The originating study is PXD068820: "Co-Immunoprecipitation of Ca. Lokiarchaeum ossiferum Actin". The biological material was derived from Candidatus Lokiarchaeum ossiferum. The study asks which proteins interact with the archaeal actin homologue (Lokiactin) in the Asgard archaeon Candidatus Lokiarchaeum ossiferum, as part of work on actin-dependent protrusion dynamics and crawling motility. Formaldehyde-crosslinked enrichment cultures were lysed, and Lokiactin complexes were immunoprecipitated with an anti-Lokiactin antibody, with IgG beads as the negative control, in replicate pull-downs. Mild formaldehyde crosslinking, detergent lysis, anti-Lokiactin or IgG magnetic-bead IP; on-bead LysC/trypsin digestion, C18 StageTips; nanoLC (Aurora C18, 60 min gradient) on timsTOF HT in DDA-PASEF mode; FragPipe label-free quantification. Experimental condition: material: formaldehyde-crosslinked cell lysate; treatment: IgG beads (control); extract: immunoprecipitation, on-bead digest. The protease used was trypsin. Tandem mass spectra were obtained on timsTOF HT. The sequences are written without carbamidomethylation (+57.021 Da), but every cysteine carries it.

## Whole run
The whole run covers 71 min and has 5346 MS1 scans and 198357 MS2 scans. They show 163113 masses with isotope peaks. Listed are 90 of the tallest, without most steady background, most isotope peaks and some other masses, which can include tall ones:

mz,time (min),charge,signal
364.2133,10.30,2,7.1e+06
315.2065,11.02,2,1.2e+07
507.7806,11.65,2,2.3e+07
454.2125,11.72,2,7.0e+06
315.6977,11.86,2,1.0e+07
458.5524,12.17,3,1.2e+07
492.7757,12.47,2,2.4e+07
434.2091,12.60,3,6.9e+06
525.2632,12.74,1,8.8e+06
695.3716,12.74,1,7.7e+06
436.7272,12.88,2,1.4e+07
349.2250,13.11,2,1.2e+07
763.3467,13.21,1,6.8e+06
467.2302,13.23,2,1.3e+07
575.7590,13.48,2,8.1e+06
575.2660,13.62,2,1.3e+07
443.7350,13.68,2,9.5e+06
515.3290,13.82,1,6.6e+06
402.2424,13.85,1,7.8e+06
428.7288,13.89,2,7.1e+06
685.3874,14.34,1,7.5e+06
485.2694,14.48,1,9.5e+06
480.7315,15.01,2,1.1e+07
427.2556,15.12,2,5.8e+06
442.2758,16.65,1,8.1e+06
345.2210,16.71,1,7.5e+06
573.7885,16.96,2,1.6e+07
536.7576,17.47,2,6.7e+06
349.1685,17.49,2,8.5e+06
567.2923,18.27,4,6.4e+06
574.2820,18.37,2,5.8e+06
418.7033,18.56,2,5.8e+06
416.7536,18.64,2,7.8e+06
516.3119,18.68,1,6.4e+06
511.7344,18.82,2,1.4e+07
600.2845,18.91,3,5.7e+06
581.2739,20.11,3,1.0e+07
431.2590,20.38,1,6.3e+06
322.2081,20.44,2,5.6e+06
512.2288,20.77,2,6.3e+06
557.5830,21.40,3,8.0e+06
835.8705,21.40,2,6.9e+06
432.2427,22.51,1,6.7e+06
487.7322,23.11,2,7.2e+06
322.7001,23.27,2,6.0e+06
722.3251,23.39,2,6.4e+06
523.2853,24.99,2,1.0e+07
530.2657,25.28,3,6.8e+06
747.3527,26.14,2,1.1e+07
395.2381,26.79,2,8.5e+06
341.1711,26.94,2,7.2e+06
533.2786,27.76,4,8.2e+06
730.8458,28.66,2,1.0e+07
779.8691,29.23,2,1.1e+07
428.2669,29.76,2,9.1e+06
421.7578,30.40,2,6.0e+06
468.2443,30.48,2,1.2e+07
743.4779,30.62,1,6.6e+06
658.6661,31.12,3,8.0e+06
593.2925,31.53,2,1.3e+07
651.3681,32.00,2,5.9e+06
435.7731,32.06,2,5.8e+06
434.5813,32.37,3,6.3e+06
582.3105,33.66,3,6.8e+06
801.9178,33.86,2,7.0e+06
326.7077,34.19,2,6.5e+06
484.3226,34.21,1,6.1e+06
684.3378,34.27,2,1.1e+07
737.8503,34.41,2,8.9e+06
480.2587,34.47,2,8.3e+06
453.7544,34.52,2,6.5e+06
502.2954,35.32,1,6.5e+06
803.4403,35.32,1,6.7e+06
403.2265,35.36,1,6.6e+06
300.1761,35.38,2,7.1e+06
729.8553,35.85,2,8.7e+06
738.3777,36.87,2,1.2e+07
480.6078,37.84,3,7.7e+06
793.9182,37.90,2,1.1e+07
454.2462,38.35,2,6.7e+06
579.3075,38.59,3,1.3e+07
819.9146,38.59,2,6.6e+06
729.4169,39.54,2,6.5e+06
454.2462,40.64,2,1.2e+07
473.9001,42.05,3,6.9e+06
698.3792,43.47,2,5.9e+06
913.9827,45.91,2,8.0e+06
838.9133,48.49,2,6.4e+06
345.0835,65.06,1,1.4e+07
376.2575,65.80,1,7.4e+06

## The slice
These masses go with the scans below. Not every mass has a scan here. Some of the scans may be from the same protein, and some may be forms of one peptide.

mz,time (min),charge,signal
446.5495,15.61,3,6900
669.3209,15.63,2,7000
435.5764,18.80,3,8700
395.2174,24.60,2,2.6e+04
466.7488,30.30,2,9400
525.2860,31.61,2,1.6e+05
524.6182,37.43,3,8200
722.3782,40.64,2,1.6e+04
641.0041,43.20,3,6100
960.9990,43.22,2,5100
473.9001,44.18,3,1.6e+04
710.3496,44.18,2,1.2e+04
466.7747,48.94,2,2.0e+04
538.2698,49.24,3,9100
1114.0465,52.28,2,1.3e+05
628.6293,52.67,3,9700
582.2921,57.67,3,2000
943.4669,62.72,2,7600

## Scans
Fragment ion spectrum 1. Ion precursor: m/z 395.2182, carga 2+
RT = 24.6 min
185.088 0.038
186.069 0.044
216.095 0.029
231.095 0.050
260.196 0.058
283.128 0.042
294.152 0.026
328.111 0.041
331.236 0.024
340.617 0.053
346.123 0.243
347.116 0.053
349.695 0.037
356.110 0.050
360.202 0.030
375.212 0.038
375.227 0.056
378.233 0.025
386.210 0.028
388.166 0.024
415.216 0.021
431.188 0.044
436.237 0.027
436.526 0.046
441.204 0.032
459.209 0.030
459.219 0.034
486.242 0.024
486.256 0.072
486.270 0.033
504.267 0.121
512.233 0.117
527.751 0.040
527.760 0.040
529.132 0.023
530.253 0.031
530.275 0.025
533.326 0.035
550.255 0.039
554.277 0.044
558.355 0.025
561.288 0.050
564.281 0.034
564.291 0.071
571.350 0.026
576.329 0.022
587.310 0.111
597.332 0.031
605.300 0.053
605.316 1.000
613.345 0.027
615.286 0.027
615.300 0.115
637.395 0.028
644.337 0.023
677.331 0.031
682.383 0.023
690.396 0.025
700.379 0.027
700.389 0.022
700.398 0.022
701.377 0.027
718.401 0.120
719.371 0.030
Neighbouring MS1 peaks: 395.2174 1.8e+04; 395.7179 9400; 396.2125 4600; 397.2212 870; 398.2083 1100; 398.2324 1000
Possible sequences:
- ALTEDLK, probability 90%
From: Asparagine--tRNA ligase (NEF87_004514, A0ABY6I088)
Ions assigned: 605.316: y5; 346.123: TED internal; 504.267: y4; 718.401: y6; 512.233: b5-H2O; 587.310: y5-H2O; 486.256: y4-H2O; 260.196: y2; 375.227: y3; 530.253: b5; 459.209: LTED internal; 386.210: parent-H2O++; 701.377: y6-NH3; 294.152: y5-H2O++; 700.389: y6-H2O; 415.216: b4

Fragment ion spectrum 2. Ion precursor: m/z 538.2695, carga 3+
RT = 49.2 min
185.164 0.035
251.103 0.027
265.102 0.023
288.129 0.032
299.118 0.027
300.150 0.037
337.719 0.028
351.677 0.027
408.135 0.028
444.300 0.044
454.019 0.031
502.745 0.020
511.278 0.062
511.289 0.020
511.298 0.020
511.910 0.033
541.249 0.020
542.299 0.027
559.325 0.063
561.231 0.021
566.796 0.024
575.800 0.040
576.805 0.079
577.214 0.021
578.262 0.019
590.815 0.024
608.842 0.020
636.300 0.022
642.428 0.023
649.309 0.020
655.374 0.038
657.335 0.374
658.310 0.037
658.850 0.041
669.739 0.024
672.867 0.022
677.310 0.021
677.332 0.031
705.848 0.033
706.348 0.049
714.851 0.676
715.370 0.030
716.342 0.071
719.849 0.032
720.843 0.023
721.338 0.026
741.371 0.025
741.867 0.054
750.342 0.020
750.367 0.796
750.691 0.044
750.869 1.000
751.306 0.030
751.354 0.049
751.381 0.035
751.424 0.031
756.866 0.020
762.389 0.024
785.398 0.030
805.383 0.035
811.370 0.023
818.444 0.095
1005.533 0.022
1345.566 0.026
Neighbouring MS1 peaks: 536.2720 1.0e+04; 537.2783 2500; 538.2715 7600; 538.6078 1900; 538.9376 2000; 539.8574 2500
Possible sequences:
- IADYEWYLDLRR, probability 99%
From: Asparagine--tRNA ligase (NEF87_004514, A0ABY6I088)
Ions assigned: 750.869: y11++ iso1; 750.367: y11++; 714.851: y10++; 657.335: y9++; 818.444: y6-NH3; 559.325: y4; 511.278: y7++; 741.867: y11-NH3++; 706.348: y10-NH3++; 444.300: y3; 575.800: y8++; 655.374: y5-NH3; 300.150: b3; 705.848: y10-H2O++; 719.849: b11++; 408.135: DYE internal; 542.299: y4-NH3; 741.371: y11-H2O++; 566.796: y8-H2O++

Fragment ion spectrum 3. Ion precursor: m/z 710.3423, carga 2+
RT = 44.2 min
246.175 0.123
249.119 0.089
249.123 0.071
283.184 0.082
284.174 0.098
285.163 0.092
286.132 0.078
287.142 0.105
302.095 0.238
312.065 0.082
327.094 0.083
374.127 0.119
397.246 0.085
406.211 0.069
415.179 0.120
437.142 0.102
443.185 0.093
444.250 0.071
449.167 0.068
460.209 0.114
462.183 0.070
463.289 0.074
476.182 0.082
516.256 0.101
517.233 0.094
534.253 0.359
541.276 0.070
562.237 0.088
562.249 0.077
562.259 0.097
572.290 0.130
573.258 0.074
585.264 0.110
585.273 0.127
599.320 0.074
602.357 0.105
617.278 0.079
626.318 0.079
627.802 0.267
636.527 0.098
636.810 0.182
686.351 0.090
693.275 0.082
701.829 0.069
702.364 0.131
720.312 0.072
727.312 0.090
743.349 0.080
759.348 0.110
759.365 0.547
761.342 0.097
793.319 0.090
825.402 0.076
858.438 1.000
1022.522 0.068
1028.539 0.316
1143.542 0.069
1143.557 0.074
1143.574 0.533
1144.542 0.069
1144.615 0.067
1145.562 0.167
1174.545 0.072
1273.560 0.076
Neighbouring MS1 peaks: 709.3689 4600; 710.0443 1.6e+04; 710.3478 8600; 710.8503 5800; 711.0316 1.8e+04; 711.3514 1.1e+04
Possible sequences:
- FEDGLVCAMIHK, probability 99%
From: Asparagine--tRNA ligase (NEF87_004514, A0ABY6I088)
Ions assigned: 858.438: y7; 759.365: y6; 534.253: a5; 1028.539: y9; 627.802: y11-H2O++; 636.810: y11++; 572.290: y10++; 284.174: y2; 562.249: b5; 1273.560: b11; 1143.557: y10; 249.123: a2; 462.183: VCAM internal; 701.829: parent-NH3++; 449.167: b4

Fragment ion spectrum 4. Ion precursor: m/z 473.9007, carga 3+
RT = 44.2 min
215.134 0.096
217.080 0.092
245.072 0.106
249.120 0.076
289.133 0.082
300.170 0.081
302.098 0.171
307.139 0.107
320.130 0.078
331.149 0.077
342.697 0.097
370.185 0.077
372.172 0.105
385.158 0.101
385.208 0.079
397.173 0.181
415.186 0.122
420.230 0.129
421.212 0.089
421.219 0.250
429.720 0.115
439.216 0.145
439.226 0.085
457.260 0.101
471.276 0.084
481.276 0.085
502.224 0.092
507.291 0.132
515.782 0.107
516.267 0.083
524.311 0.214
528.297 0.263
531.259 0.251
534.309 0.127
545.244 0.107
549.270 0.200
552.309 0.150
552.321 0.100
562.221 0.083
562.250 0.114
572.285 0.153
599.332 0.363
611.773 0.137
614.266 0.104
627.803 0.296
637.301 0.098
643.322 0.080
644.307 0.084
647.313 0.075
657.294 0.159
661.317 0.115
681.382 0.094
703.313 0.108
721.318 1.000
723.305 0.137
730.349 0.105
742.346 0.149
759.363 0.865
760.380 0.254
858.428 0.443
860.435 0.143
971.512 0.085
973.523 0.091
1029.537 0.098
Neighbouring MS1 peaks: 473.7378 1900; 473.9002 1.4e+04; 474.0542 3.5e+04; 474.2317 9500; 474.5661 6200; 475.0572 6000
Same neutral mass as scan 3, at another charge and at about the same time. Recurring here: scan 3's b5, y6, y7 and y10++.
Possible sequences:
- FEDGLVCAMIHK, probability 98%
From: Asparagine--tRNA ligase (NEF87_004514, A0ABY6I088)
Ions assigned: 759.363: y6; 858.428: y7; 599.332: y5; 627.803: y11-H2O++; 528.297: y4; 302.098: EDG internal; 572.285: y10++; 429.720: y7++; 661.317: b6; 562.250: b5; 971.512: y8; 300.170: y5++; 385.208: DGLV internal; 249.120: a2
Apparently also in the isolation window: SLHTLFGDELCK, 3+, precursor 473.90. Ions: 420.230: y3; 439.226: b4; 549.270: y4; 552.309: b5; 721.318: y6

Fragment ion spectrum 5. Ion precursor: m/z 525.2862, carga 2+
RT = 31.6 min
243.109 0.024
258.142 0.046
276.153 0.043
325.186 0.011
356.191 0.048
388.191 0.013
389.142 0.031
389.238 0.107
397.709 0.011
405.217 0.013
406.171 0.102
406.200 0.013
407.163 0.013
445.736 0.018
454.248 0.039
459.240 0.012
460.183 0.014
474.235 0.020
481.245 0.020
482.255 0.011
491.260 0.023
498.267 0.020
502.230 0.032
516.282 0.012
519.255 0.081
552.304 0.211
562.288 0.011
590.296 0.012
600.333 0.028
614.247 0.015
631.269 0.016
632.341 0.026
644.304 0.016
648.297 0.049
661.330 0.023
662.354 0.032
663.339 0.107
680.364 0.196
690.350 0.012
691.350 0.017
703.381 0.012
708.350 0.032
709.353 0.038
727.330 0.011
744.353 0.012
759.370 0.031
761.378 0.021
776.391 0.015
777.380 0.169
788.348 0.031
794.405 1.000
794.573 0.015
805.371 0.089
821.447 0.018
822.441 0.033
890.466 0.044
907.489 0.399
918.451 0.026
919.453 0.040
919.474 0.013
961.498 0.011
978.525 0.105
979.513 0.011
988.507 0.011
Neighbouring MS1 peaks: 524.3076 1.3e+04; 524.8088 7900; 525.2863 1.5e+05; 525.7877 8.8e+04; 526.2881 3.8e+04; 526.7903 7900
Possible sequences:
- AAINQYLEK, probability 99%
From: SCP2 domain-containing protein (NEF87_001315, A0ABY6HND2)
Ions assigned: 794.405: y6; 907.489: y7; 552.304: y4; 680.364: y5; 777.380: y6-NH3; 663.339: y5-NH3; 389.238: y3; 978.525: y8; 406.171: NQY internal; 519.255: INQY internal; 356.191: INQ internal; 258.142: y2-H2O; 890.466: y7-NH3; 276.153: y2; 454.248: y7++; 662.354: y5-H2O; 243.109: NQ internal; 661.330: b6; 481.245: b5-NH3; 498.267: b5; 445.736: y7-NH3++; 644.304: b6-NH3; 776.391: y6-H2O; 405.217: QYL internal; 406.200: YLE internal; 516.282: parent-H2O++; 397.709: y6++; 961.498: y8-NH3

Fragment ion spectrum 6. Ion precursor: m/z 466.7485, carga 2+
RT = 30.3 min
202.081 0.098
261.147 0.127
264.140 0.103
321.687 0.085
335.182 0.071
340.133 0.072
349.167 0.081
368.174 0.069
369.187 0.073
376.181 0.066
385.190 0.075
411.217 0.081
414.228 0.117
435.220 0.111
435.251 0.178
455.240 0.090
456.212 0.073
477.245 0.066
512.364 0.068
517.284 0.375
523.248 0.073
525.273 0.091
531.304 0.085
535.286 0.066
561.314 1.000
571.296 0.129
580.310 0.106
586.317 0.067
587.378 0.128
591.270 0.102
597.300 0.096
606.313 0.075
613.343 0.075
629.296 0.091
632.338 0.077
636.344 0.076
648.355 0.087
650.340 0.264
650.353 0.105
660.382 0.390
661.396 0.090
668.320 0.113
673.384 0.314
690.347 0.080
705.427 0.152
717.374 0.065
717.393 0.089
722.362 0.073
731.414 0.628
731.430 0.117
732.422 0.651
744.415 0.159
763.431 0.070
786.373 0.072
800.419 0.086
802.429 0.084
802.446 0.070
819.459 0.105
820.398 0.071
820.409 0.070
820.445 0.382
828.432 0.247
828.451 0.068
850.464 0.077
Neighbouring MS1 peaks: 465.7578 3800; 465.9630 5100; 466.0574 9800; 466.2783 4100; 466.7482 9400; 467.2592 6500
Possible sequences: unknown

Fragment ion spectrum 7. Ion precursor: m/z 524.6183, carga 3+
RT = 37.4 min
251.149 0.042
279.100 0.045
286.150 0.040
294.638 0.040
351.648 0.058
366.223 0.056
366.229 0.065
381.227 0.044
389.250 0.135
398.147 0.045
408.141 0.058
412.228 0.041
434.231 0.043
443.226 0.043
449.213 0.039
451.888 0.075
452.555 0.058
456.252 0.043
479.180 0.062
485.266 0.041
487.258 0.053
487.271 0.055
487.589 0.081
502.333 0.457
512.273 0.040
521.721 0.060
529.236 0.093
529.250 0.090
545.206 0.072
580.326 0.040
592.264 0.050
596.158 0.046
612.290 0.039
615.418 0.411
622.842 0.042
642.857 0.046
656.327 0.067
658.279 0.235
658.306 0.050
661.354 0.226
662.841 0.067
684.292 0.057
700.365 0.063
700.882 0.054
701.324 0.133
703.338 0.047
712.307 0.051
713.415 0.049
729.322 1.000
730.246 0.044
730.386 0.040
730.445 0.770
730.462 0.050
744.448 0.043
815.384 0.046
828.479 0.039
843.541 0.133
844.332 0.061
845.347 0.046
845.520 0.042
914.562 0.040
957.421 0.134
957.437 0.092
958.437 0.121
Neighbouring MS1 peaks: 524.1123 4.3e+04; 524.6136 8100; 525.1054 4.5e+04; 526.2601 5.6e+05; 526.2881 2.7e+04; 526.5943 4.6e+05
Possible sequences:
- IHYDEAIDIINKK, probability 99%
From: Asparagine--tRNA ligase (NEF87_004514, A0ABY6I088)
Ions assigned: 729.322: b6; 730.445: y6; 502.333: y4; 615.418: y5; 658.279: b5; 661.354: y11++; 389.250: y3; 701.324: a6; 843.541: y7; 529.236: b4; 957.437: b8; 479.180: YDEA internal; 408.141: YDE internal; 713.415: y6-NH3; 251.149: b2; 914.562: y8

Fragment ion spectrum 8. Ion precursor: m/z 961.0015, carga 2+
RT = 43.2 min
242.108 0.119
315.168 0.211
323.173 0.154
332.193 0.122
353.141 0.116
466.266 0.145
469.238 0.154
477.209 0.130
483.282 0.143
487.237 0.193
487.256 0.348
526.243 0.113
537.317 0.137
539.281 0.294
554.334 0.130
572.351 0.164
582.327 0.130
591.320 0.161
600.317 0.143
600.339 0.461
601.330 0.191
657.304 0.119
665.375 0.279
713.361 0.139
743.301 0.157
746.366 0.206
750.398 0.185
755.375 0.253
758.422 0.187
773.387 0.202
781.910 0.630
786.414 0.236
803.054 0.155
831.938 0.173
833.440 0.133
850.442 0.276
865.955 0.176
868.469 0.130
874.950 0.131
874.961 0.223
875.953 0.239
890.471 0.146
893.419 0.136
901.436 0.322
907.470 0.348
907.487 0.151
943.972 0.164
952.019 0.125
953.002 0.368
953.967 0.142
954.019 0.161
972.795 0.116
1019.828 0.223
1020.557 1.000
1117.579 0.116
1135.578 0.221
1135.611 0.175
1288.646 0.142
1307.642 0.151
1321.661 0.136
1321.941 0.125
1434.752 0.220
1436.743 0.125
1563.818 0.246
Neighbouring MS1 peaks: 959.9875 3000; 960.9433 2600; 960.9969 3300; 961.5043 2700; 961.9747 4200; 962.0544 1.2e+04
Possible sequences:
- TASVQIWDLGGQQAYRK, probability 99%
From: GTP-binding protein (NEF87_005027, A0ABY6I2G3)
Ions assigned: 1020.557: y9; 781.910: y13++; 600.339: b6; 487.256: b5; 907.470: y8; 901.436: b8; 665.375: y5; 850.442: y7; 786.414: b7; 874.961: y15++; 1135.578: y10; 1434.752: y12; 315.168: SVQ internal; 773.387: y13-NH3++; 758.422: a7; 865.955: y15-H2O++; 469.238: b5-H2O; 537.317: y4; 1321.661: y11; 833.440: y7-NH3; 582.327: b6-H2O; 1117.579: y10-H2O

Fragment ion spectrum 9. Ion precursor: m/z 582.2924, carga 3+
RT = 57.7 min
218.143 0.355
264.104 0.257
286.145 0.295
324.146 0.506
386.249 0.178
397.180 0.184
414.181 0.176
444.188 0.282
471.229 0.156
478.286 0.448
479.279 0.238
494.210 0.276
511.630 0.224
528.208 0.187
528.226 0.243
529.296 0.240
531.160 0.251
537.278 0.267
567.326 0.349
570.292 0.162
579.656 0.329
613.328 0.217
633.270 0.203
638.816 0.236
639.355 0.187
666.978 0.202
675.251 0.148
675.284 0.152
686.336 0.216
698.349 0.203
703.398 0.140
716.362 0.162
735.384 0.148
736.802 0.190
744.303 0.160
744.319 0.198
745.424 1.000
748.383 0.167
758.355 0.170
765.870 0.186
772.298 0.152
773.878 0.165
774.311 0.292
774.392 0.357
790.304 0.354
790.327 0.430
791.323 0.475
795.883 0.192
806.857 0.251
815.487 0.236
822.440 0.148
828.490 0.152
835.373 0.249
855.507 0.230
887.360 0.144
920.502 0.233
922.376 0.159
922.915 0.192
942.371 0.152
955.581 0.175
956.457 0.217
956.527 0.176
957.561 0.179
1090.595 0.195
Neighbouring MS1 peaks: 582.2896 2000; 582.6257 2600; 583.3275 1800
Possible sequences:
- FHENFDPIELWVAK, probability 90%
From: Peptidase S8/S53 domain-containing protein (NEF87_003730, A0ABY6HVC0)
Ions assigned: 745.424: y6; 478.286: y8++; 790.304: b6; 444.188: b7++; 528.226: b4; 414.181: b3; 675.284: b5; 772.298: b6-H2O; 887.360: b7

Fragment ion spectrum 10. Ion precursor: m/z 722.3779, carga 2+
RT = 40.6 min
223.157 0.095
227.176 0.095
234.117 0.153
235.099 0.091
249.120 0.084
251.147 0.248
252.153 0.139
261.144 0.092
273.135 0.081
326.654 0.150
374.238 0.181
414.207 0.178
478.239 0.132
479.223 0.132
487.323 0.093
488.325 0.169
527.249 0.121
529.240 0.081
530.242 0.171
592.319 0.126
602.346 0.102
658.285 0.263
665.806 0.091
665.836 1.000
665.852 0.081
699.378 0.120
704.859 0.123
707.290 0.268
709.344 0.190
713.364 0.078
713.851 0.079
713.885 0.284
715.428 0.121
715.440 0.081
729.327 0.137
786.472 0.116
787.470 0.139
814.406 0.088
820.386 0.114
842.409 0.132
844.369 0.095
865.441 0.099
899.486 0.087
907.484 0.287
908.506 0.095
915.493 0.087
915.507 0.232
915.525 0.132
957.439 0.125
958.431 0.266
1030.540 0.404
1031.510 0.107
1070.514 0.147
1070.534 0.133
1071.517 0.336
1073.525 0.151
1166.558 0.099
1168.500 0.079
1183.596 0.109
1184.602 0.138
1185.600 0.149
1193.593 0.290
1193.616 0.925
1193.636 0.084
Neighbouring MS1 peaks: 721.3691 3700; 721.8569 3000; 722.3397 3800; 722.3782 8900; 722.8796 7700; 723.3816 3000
Against scan 7, this peptide measures about 128.09 Da lighter. The peaks in common include scan 7's b2, b4, b5, b6 and b8. Shifted by that mass: scan 7's y4 to 374.238 (y3 here), y5 to 487.323 (y4 here), y6 to 602.346 (y5 here), y7 to 715.440 (y6 here), y8 to 786.472 (y7 here).
Possible sequences:
- IHYDEAIDIINK, probability 99%
From: Asparagine--tRNA ligase (NEF87_004514, A0ABY6I088)
Ions assigned: 665.836: y11++; 1193.616: y10; 1030.540: y9; 658.285: b5; 251.147: b2; 915.507: y8; 374.238: y3; 414.207: b3; 1185.600: b10 iso2; 1070.514: b9; 1184.602: b10 iso1; 729.327: b6; 479.223: b8++; 842.409: b7; 957.439: b8; 786.472: y7; 1183.596: b10; 602.346: y5; 227.176: II internal; 223.157: a2; 487.323: y4; 814.406: a7; 529.240: b4; 715.440: y6; 713.851: parent-NH3++; 713.364: parent-H2O++

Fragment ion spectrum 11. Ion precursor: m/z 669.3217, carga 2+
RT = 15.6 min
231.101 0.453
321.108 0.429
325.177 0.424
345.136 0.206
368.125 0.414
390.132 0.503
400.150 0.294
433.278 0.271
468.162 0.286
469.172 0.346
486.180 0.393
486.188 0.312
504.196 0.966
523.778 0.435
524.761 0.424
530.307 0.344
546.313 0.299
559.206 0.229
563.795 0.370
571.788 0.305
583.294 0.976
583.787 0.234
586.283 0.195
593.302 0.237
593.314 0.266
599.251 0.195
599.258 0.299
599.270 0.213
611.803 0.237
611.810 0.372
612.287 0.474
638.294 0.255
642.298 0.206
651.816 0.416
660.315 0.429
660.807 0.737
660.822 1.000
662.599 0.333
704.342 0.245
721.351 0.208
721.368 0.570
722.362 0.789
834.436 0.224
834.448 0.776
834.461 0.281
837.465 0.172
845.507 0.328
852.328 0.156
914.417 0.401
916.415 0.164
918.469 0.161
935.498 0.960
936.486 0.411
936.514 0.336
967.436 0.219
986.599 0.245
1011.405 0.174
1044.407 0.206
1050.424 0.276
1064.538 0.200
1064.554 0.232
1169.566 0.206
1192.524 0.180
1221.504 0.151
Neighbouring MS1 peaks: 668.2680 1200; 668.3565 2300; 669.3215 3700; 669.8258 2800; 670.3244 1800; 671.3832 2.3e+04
Possible sequences:
- DGTETLQCTGKK, probability 99%
From: Asparagine--tRNA ligase (NEF87_004514, A0ABY6I088)
Ions assigned: 583.294: y10++; 504.196: b5; 935.498: y8; 834.448: y7; 660.807: parent-NH3++; 721.368: y6; 523.778: y9-H2O++; 660.315: parent-H2O++; 486.180: b5-H2O; 611.810: y11++; 433.278: y4; 704.342: y6-NH3; 593.302: y5; 599.270: b6-H2O; 1064.538: y9; 918.469: y8-NH3

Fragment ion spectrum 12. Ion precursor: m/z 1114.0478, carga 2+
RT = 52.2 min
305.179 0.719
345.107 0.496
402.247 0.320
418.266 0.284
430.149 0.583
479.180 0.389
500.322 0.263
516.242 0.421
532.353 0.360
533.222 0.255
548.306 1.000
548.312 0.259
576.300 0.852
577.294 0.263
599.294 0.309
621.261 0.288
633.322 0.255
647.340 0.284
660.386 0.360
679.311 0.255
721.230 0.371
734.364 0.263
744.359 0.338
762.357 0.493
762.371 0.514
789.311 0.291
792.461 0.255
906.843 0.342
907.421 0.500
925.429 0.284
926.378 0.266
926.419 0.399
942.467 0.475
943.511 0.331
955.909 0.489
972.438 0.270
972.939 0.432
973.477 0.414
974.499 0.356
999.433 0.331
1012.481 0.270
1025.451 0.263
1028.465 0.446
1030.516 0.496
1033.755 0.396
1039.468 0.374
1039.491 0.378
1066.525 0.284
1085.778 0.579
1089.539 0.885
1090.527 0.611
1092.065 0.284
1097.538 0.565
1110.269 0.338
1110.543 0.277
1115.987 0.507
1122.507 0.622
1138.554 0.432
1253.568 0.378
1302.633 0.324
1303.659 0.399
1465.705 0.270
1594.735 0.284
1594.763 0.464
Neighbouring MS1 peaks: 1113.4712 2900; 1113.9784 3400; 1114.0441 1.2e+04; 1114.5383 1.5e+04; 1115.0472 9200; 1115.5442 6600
Possible sequences:
- IGIYEGEYNVDEANELLGTK, probability 99%
From: SCP2 domain-containing protein (NEF87_001315, A0ABY6HND2)
Ions assigned: 548.306: a5; 1089.539: y10; 576.300: b5; 305.179: y3; 762.371: b7; 907.421: b8-H2O; 1594.763: y14; 972.939: y17++ iso1; 1138.554: b10; 1253.568: b11; 1039.468: b9; 660.386: y6; 974.499: y9; 744.359: b7-H2O; 1302.633: y12; 418.266: y4; 925.429: b8; 1110.543: a10; 972.438: y17++; 1465.705: y13; 734.364: a7; 633.322: b6

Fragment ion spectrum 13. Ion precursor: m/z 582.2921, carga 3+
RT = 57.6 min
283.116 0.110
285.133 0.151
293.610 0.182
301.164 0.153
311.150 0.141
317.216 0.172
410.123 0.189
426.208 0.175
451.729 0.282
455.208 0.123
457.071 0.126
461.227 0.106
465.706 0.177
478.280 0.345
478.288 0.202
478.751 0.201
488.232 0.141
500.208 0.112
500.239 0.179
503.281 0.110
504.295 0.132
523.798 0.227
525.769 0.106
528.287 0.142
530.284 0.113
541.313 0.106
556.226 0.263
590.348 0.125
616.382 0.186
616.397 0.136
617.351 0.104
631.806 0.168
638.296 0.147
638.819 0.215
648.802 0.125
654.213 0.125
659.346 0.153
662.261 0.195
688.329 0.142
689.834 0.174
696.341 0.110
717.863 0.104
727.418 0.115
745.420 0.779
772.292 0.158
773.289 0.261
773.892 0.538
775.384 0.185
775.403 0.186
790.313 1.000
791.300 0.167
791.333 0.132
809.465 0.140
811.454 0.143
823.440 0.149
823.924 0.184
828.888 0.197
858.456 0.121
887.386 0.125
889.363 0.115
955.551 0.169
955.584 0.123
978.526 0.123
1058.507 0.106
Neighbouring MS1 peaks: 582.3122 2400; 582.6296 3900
The same precursor as scan 9 and at about the same time. Shared peaks include that scan's b6, y6 and y8++.
Possible sequences:
- FHENFDPIELWVAK, probability 90%
From: Peptidase S8/S53 domain-containing protein (NEF87_003730, A0ABY6HVC0)
Ions assigned: 790.313: b6; 745.420: y6; 478.280: y8++; 773.289: b6-NH3; 616.382: y5; 317.216: y3; 955.551: y8; 772.292: b6-H2O; 285.133: b2; 455.208: DPIE internal; 727.418: y6-H2O

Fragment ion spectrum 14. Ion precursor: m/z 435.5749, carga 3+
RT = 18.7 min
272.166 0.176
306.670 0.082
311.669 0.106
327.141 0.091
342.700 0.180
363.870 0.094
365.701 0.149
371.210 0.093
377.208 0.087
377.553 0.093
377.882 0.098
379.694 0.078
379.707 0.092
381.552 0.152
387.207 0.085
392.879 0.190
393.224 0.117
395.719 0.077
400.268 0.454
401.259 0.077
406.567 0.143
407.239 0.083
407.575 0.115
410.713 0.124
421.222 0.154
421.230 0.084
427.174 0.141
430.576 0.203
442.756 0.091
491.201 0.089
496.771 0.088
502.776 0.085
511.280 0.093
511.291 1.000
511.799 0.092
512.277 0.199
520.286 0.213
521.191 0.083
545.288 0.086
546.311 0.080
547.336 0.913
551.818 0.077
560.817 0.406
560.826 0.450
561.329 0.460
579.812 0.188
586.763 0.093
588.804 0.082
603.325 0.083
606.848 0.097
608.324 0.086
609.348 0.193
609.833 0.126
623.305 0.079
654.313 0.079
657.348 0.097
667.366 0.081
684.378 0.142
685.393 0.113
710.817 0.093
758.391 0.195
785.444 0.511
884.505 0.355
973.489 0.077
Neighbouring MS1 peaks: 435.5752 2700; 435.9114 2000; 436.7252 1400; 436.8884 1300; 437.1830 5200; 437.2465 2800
Possible sequences:
- SPVHVTHFPRK, probability 99%
From: Asparagine--tRNA ligase (NEF87_004514, A0ABY6I088)
Ions assigned: 511.291: y8++; 547.336: y4; 785.444: y6; 561.329: y9++ iso1; 400.268: y3; 560.826: y9++; 884.505: y7; 520.286: b5; 758.391: b7; 609.348: y10++; 579.812: b10++; 342.700: y5++; 421.222: b4; 406.567: y10+++; 393.224: y6++; 379.707: b7++; 442.756: y7++; 502.776: y8-NH3++; 603.325: b6-H2O; 667.366: y5-NH3; 551.818: y9-H2O++

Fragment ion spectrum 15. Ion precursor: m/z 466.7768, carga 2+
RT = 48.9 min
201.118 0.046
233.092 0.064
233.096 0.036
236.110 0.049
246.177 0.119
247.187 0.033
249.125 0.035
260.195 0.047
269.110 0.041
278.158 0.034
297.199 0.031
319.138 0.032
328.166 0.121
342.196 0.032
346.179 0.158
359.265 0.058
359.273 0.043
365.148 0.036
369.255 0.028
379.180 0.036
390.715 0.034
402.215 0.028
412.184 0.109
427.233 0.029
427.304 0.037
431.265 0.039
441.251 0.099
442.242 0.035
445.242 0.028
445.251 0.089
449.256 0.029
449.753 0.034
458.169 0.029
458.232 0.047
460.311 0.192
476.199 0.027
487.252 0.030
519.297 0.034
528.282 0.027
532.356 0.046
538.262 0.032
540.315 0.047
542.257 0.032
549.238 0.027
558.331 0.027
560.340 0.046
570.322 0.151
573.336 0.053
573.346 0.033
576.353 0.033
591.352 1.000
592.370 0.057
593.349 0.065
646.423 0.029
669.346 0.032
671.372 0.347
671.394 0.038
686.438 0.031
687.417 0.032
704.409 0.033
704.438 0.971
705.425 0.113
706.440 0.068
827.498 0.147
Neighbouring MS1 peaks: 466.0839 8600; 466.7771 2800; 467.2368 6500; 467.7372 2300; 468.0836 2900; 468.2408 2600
Possible sequences:
- DLIMTIVK, probability 99%
From: GTP-binding protein (NEF87_005027, A0ABY6I2G3)
Ions assigned: 591.352: y5; 704.438: y6; 460.311: y4; 346.179: IMT internal; 328.166: IMT-H2O internal; 246.177: y2; 359.265: y3; 233.096: MT internal; 573.346: y5-H2O; 687.417: y6-NH3; 342.196: b3

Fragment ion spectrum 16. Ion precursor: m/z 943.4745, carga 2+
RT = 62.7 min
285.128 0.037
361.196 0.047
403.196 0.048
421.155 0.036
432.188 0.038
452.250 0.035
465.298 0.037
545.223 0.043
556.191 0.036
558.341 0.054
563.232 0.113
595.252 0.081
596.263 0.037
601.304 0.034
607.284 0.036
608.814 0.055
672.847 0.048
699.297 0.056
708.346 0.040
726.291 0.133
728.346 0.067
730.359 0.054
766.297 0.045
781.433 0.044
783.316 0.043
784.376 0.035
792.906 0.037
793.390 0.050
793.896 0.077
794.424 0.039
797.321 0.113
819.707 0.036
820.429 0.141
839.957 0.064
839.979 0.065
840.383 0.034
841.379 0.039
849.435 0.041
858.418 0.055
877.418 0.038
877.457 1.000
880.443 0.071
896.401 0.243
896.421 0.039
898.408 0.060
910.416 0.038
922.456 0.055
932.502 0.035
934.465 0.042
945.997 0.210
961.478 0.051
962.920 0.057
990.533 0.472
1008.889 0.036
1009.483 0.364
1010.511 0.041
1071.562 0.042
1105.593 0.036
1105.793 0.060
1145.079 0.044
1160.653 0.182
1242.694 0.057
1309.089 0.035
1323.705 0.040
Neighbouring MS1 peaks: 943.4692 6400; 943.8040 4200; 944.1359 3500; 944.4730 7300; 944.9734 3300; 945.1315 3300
Possible sequences:
- VAMTCYGLIGDFQALAR, probability 99%
From: proteasome endopeptidase complex (NEF87_002449, A0ABY6HRM8)
Ions assigned: 877.457: y8; 990.533: y9; 1009.483: b9; 896.401: b8; 1160.653: y11; 820.429: y7; 726.291: b6; 563.232: b5; 858.418: y15++; 558.341: y5; 403.196: b4; 545.223: b5-H2O; 783.316: b7; 934.465: parent-H2O++; 1323.705: y12; 792.906: y14++; 556.191: MTCY internal; 784.376: y14-NH3++

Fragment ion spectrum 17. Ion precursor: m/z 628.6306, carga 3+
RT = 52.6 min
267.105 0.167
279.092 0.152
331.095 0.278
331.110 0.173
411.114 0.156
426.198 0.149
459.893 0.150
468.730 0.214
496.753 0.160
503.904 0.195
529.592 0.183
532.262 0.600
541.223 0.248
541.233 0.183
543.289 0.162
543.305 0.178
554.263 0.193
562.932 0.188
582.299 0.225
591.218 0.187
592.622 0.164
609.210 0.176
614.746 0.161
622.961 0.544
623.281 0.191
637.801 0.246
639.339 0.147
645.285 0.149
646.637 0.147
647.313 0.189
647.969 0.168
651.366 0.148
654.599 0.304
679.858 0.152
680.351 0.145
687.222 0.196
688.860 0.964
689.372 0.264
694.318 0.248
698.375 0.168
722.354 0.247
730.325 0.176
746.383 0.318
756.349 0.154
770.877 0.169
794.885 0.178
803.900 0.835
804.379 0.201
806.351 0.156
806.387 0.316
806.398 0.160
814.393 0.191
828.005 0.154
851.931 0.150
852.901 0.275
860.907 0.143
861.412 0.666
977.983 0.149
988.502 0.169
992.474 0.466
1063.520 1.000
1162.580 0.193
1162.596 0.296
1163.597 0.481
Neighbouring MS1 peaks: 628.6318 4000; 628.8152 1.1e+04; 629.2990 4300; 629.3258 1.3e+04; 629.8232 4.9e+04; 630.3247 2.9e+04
Possible sequences:
- YDNN[Deamidated]TLVADDAHLFFK, probability 75%
- YDN[Deamidated]NTLVADDAHLFFK, probability 20%
From: SCP2 domain-containing protein (NEF87_001315, A0ABY6HND2)
Ions assigned for the first candidate: 1063.520: y9; 688.860: y12++; 532.262: y9++; 622.961: parent-NH3+++; 992.474: y8; 746.383: y13++; 1162.596: y10; 794.885: y14-NH3++; 609.210: b5; 496.753: y8++; 279.092: b2; 679.858: y12-H2O++; 680.351: y12-NH3++; 860.907: y15++

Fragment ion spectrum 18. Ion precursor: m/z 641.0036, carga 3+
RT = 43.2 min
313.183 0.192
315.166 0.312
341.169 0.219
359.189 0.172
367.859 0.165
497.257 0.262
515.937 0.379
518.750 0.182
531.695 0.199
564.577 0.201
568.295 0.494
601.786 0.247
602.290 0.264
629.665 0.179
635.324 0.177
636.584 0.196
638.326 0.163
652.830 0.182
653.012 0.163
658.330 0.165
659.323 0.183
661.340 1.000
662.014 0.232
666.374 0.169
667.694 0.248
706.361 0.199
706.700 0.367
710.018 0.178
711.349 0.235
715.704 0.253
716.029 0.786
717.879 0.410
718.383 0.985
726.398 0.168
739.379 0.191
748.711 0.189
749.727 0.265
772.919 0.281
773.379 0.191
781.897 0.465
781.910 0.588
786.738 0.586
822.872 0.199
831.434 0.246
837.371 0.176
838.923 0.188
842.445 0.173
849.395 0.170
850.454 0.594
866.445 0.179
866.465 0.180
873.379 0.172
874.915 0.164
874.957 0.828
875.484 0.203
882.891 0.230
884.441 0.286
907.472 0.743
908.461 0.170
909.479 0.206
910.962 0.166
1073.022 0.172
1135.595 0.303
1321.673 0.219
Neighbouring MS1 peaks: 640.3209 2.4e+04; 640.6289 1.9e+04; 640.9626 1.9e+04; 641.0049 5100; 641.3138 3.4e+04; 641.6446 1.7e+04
The same neutral mass as scan 8, at another charge and at about the same time. Shared peaks include that scan's y7, y8, y10, y11, y13++ and y15++.
Possible sequences:
- TASVQIWDLGGQQAYRK, probability 99%
From: GTP-binding protein (NEF87_005027, A0ABY6I2G3)
Ions assigned: 661.340: y11++; 874.957: y15++; 907.472: y8; 850.454: y7; 781.910: y13++; 568.295: y10++; 717.879: y12++; 315.166: SVQ internal; 1135.595: y10; 831.434: y14++; 1321.673: y11; 773.379: y13-NH3++; 652.830: y11-NH3++; 866.445: y15-NH3++; 635.324: parent-NH3+++; 359.189: b4

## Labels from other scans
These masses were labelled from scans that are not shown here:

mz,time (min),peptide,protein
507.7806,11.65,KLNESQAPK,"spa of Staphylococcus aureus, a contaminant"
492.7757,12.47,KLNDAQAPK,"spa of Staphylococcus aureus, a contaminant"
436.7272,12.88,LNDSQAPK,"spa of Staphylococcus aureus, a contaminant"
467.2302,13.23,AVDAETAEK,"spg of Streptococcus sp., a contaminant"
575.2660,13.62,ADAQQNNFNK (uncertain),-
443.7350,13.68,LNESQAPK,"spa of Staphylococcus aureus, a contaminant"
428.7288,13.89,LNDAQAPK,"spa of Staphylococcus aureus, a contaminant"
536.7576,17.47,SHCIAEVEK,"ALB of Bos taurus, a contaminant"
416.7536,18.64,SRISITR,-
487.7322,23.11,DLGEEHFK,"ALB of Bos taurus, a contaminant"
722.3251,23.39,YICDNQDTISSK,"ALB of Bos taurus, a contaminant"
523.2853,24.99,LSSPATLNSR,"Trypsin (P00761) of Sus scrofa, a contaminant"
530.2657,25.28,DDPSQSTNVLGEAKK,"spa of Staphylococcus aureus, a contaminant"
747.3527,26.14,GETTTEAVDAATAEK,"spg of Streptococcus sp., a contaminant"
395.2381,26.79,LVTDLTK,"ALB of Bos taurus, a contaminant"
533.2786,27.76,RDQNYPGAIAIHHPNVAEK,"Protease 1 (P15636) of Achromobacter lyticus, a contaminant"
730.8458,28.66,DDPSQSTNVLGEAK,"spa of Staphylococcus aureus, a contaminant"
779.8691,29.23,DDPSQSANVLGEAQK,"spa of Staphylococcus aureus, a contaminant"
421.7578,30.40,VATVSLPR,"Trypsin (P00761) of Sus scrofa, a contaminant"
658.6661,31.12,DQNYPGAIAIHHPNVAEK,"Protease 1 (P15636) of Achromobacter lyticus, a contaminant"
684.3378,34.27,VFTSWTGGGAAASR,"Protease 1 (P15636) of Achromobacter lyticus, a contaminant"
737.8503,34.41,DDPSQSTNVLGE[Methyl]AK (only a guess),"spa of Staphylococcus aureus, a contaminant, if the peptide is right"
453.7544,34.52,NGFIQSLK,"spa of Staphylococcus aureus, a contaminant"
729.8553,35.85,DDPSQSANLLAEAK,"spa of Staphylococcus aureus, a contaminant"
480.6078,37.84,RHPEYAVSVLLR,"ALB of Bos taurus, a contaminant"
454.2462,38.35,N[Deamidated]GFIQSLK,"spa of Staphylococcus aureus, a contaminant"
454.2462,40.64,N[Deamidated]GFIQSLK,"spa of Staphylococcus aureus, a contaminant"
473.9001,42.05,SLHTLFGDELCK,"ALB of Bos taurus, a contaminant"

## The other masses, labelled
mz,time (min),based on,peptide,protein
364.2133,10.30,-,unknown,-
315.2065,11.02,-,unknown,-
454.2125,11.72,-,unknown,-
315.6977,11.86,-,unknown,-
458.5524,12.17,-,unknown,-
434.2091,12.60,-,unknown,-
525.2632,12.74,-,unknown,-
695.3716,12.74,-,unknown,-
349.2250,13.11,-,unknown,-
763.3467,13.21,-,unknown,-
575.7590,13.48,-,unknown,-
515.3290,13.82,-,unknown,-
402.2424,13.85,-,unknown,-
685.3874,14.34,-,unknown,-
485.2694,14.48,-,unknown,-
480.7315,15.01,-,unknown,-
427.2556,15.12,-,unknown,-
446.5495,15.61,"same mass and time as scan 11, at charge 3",DGTETLQCTGKK,Asparagine--tRNA ligase (A0ABY6I088)
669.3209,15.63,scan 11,DGTETLQCTGKK,Asparagine--tRNA ligase (A0ABY6I088)
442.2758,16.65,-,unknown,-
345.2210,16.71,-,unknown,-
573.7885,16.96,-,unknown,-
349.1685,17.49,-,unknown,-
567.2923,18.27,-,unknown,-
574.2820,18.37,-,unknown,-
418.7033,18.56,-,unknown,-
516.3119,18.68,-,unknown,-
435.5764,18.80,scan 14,SPVHVTHFPRK,Asparagine--tRNA ligase (A0ABY6I088)
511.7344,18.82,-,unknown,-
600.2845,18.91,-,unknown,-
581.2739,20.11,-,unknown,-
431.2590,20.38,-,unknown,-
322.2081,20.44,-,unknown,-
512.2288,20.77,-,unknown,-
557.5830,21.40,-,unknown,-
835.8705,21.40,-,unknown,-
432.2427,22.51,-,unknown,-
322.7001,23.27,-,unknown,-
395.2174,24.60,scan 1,ALTEDLK,Asparagine--tRNA ligase (A0ABY6I088)
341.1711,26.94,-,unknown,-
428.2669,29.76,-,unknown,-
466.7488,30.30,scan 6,unknown,-
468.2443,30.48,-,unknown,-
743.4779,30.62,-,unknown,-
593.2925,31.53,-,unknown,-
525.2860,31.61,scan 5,AAINQYLEK,SCP2 domain-containing protein (A0ABY6HND2)
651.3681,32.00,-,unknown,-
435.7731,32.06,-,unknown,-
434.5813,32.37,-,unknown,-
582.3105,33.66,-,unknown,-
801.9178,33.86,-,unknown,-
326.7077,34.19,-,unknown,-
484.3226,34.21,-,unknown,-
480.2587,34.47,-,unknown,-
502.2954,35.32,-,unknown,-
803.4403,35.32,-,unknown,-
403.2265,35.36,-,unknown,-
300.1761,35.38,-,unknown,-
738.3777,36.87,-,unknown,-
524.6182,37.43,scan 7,IHYDEAIDIINKK,Asparagine--tRNA ligase (A0ABY6I088)
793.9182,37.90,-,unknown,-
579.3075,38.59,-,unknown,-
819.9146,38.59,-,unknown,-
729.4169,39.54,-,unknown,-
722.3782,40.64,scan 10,IHYDEAIDIINK,Asparagine--tRNA ligase (A0ABY6I088)
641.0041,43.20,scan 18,TASVQIWDLGGQQAYRK,GTP-binding protein (A0ABY6I2G3)
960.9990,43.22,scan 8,TASVQIWDLGGQQAYRK,GTP-binding protein (A0ABY6I2G3)
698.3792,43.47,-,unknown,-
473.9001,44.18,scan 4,FEDGLVCAMIHK,Asparagine--tRNA ligase (A0ABY6I088)
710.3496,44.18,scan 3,FEDGLVCAMIHK,Asparagine--tRNA ligase (A0ABY6I088)
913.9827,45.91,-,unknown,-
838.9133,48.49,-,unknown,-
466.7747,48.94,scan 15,DLIMTIVK,GTP-binding protein (A0ABY6I2G3)
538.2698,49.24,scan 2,IADYEWYLDLRR,Asparagine--tRNA ligase (A0ABY6I088)
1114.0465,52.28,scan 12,IGIYEGEYNVDEANELLGTK,SCP2 domain-containing protein (A0ABY6HND2)
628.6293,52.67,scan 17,YDNN[Deamidated]TLVADDAHLFFK (site uncertain),SCP2 domain-containing protein (A0ABY6HND2)
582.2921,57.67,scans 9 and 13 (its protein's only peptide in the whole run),FHENFDPIELWVAK,Peptidase S8/S53 domain-containing protein (A0ABY6HVC0) (rests on one peptide)
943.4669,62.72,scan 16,VAMTCYGLIGDFQALAR,proteasome endopeptidase complex (A0ABY6HRM8)
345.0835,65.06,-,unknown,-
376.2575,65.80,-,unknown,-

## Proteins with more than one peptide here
- Scans 1, 2, 3, 4, 7, 10, 11 and 14: 7 peptides of Asparagine--tRNA ligase (NEF87_004514, A0ABY6I088). These scans cover residues 45-56, 243-254, 283-295, 312-329 and 381-392 of its 433 residues.
- Scans 5, 12 and 17: 3 peptides of SCP2 domain-containing protein (NEF87_001315, A0ABY6HND2). These scans cover residues 14-38 and 97-116 of its 175 residues.
- Scans 8, 15 and 18: 2 peptides of GTP-binding protein (NEF87_005027, A0ABY6I2G3). These scans cover residues 57-73 and 165-172 of its 174 residues.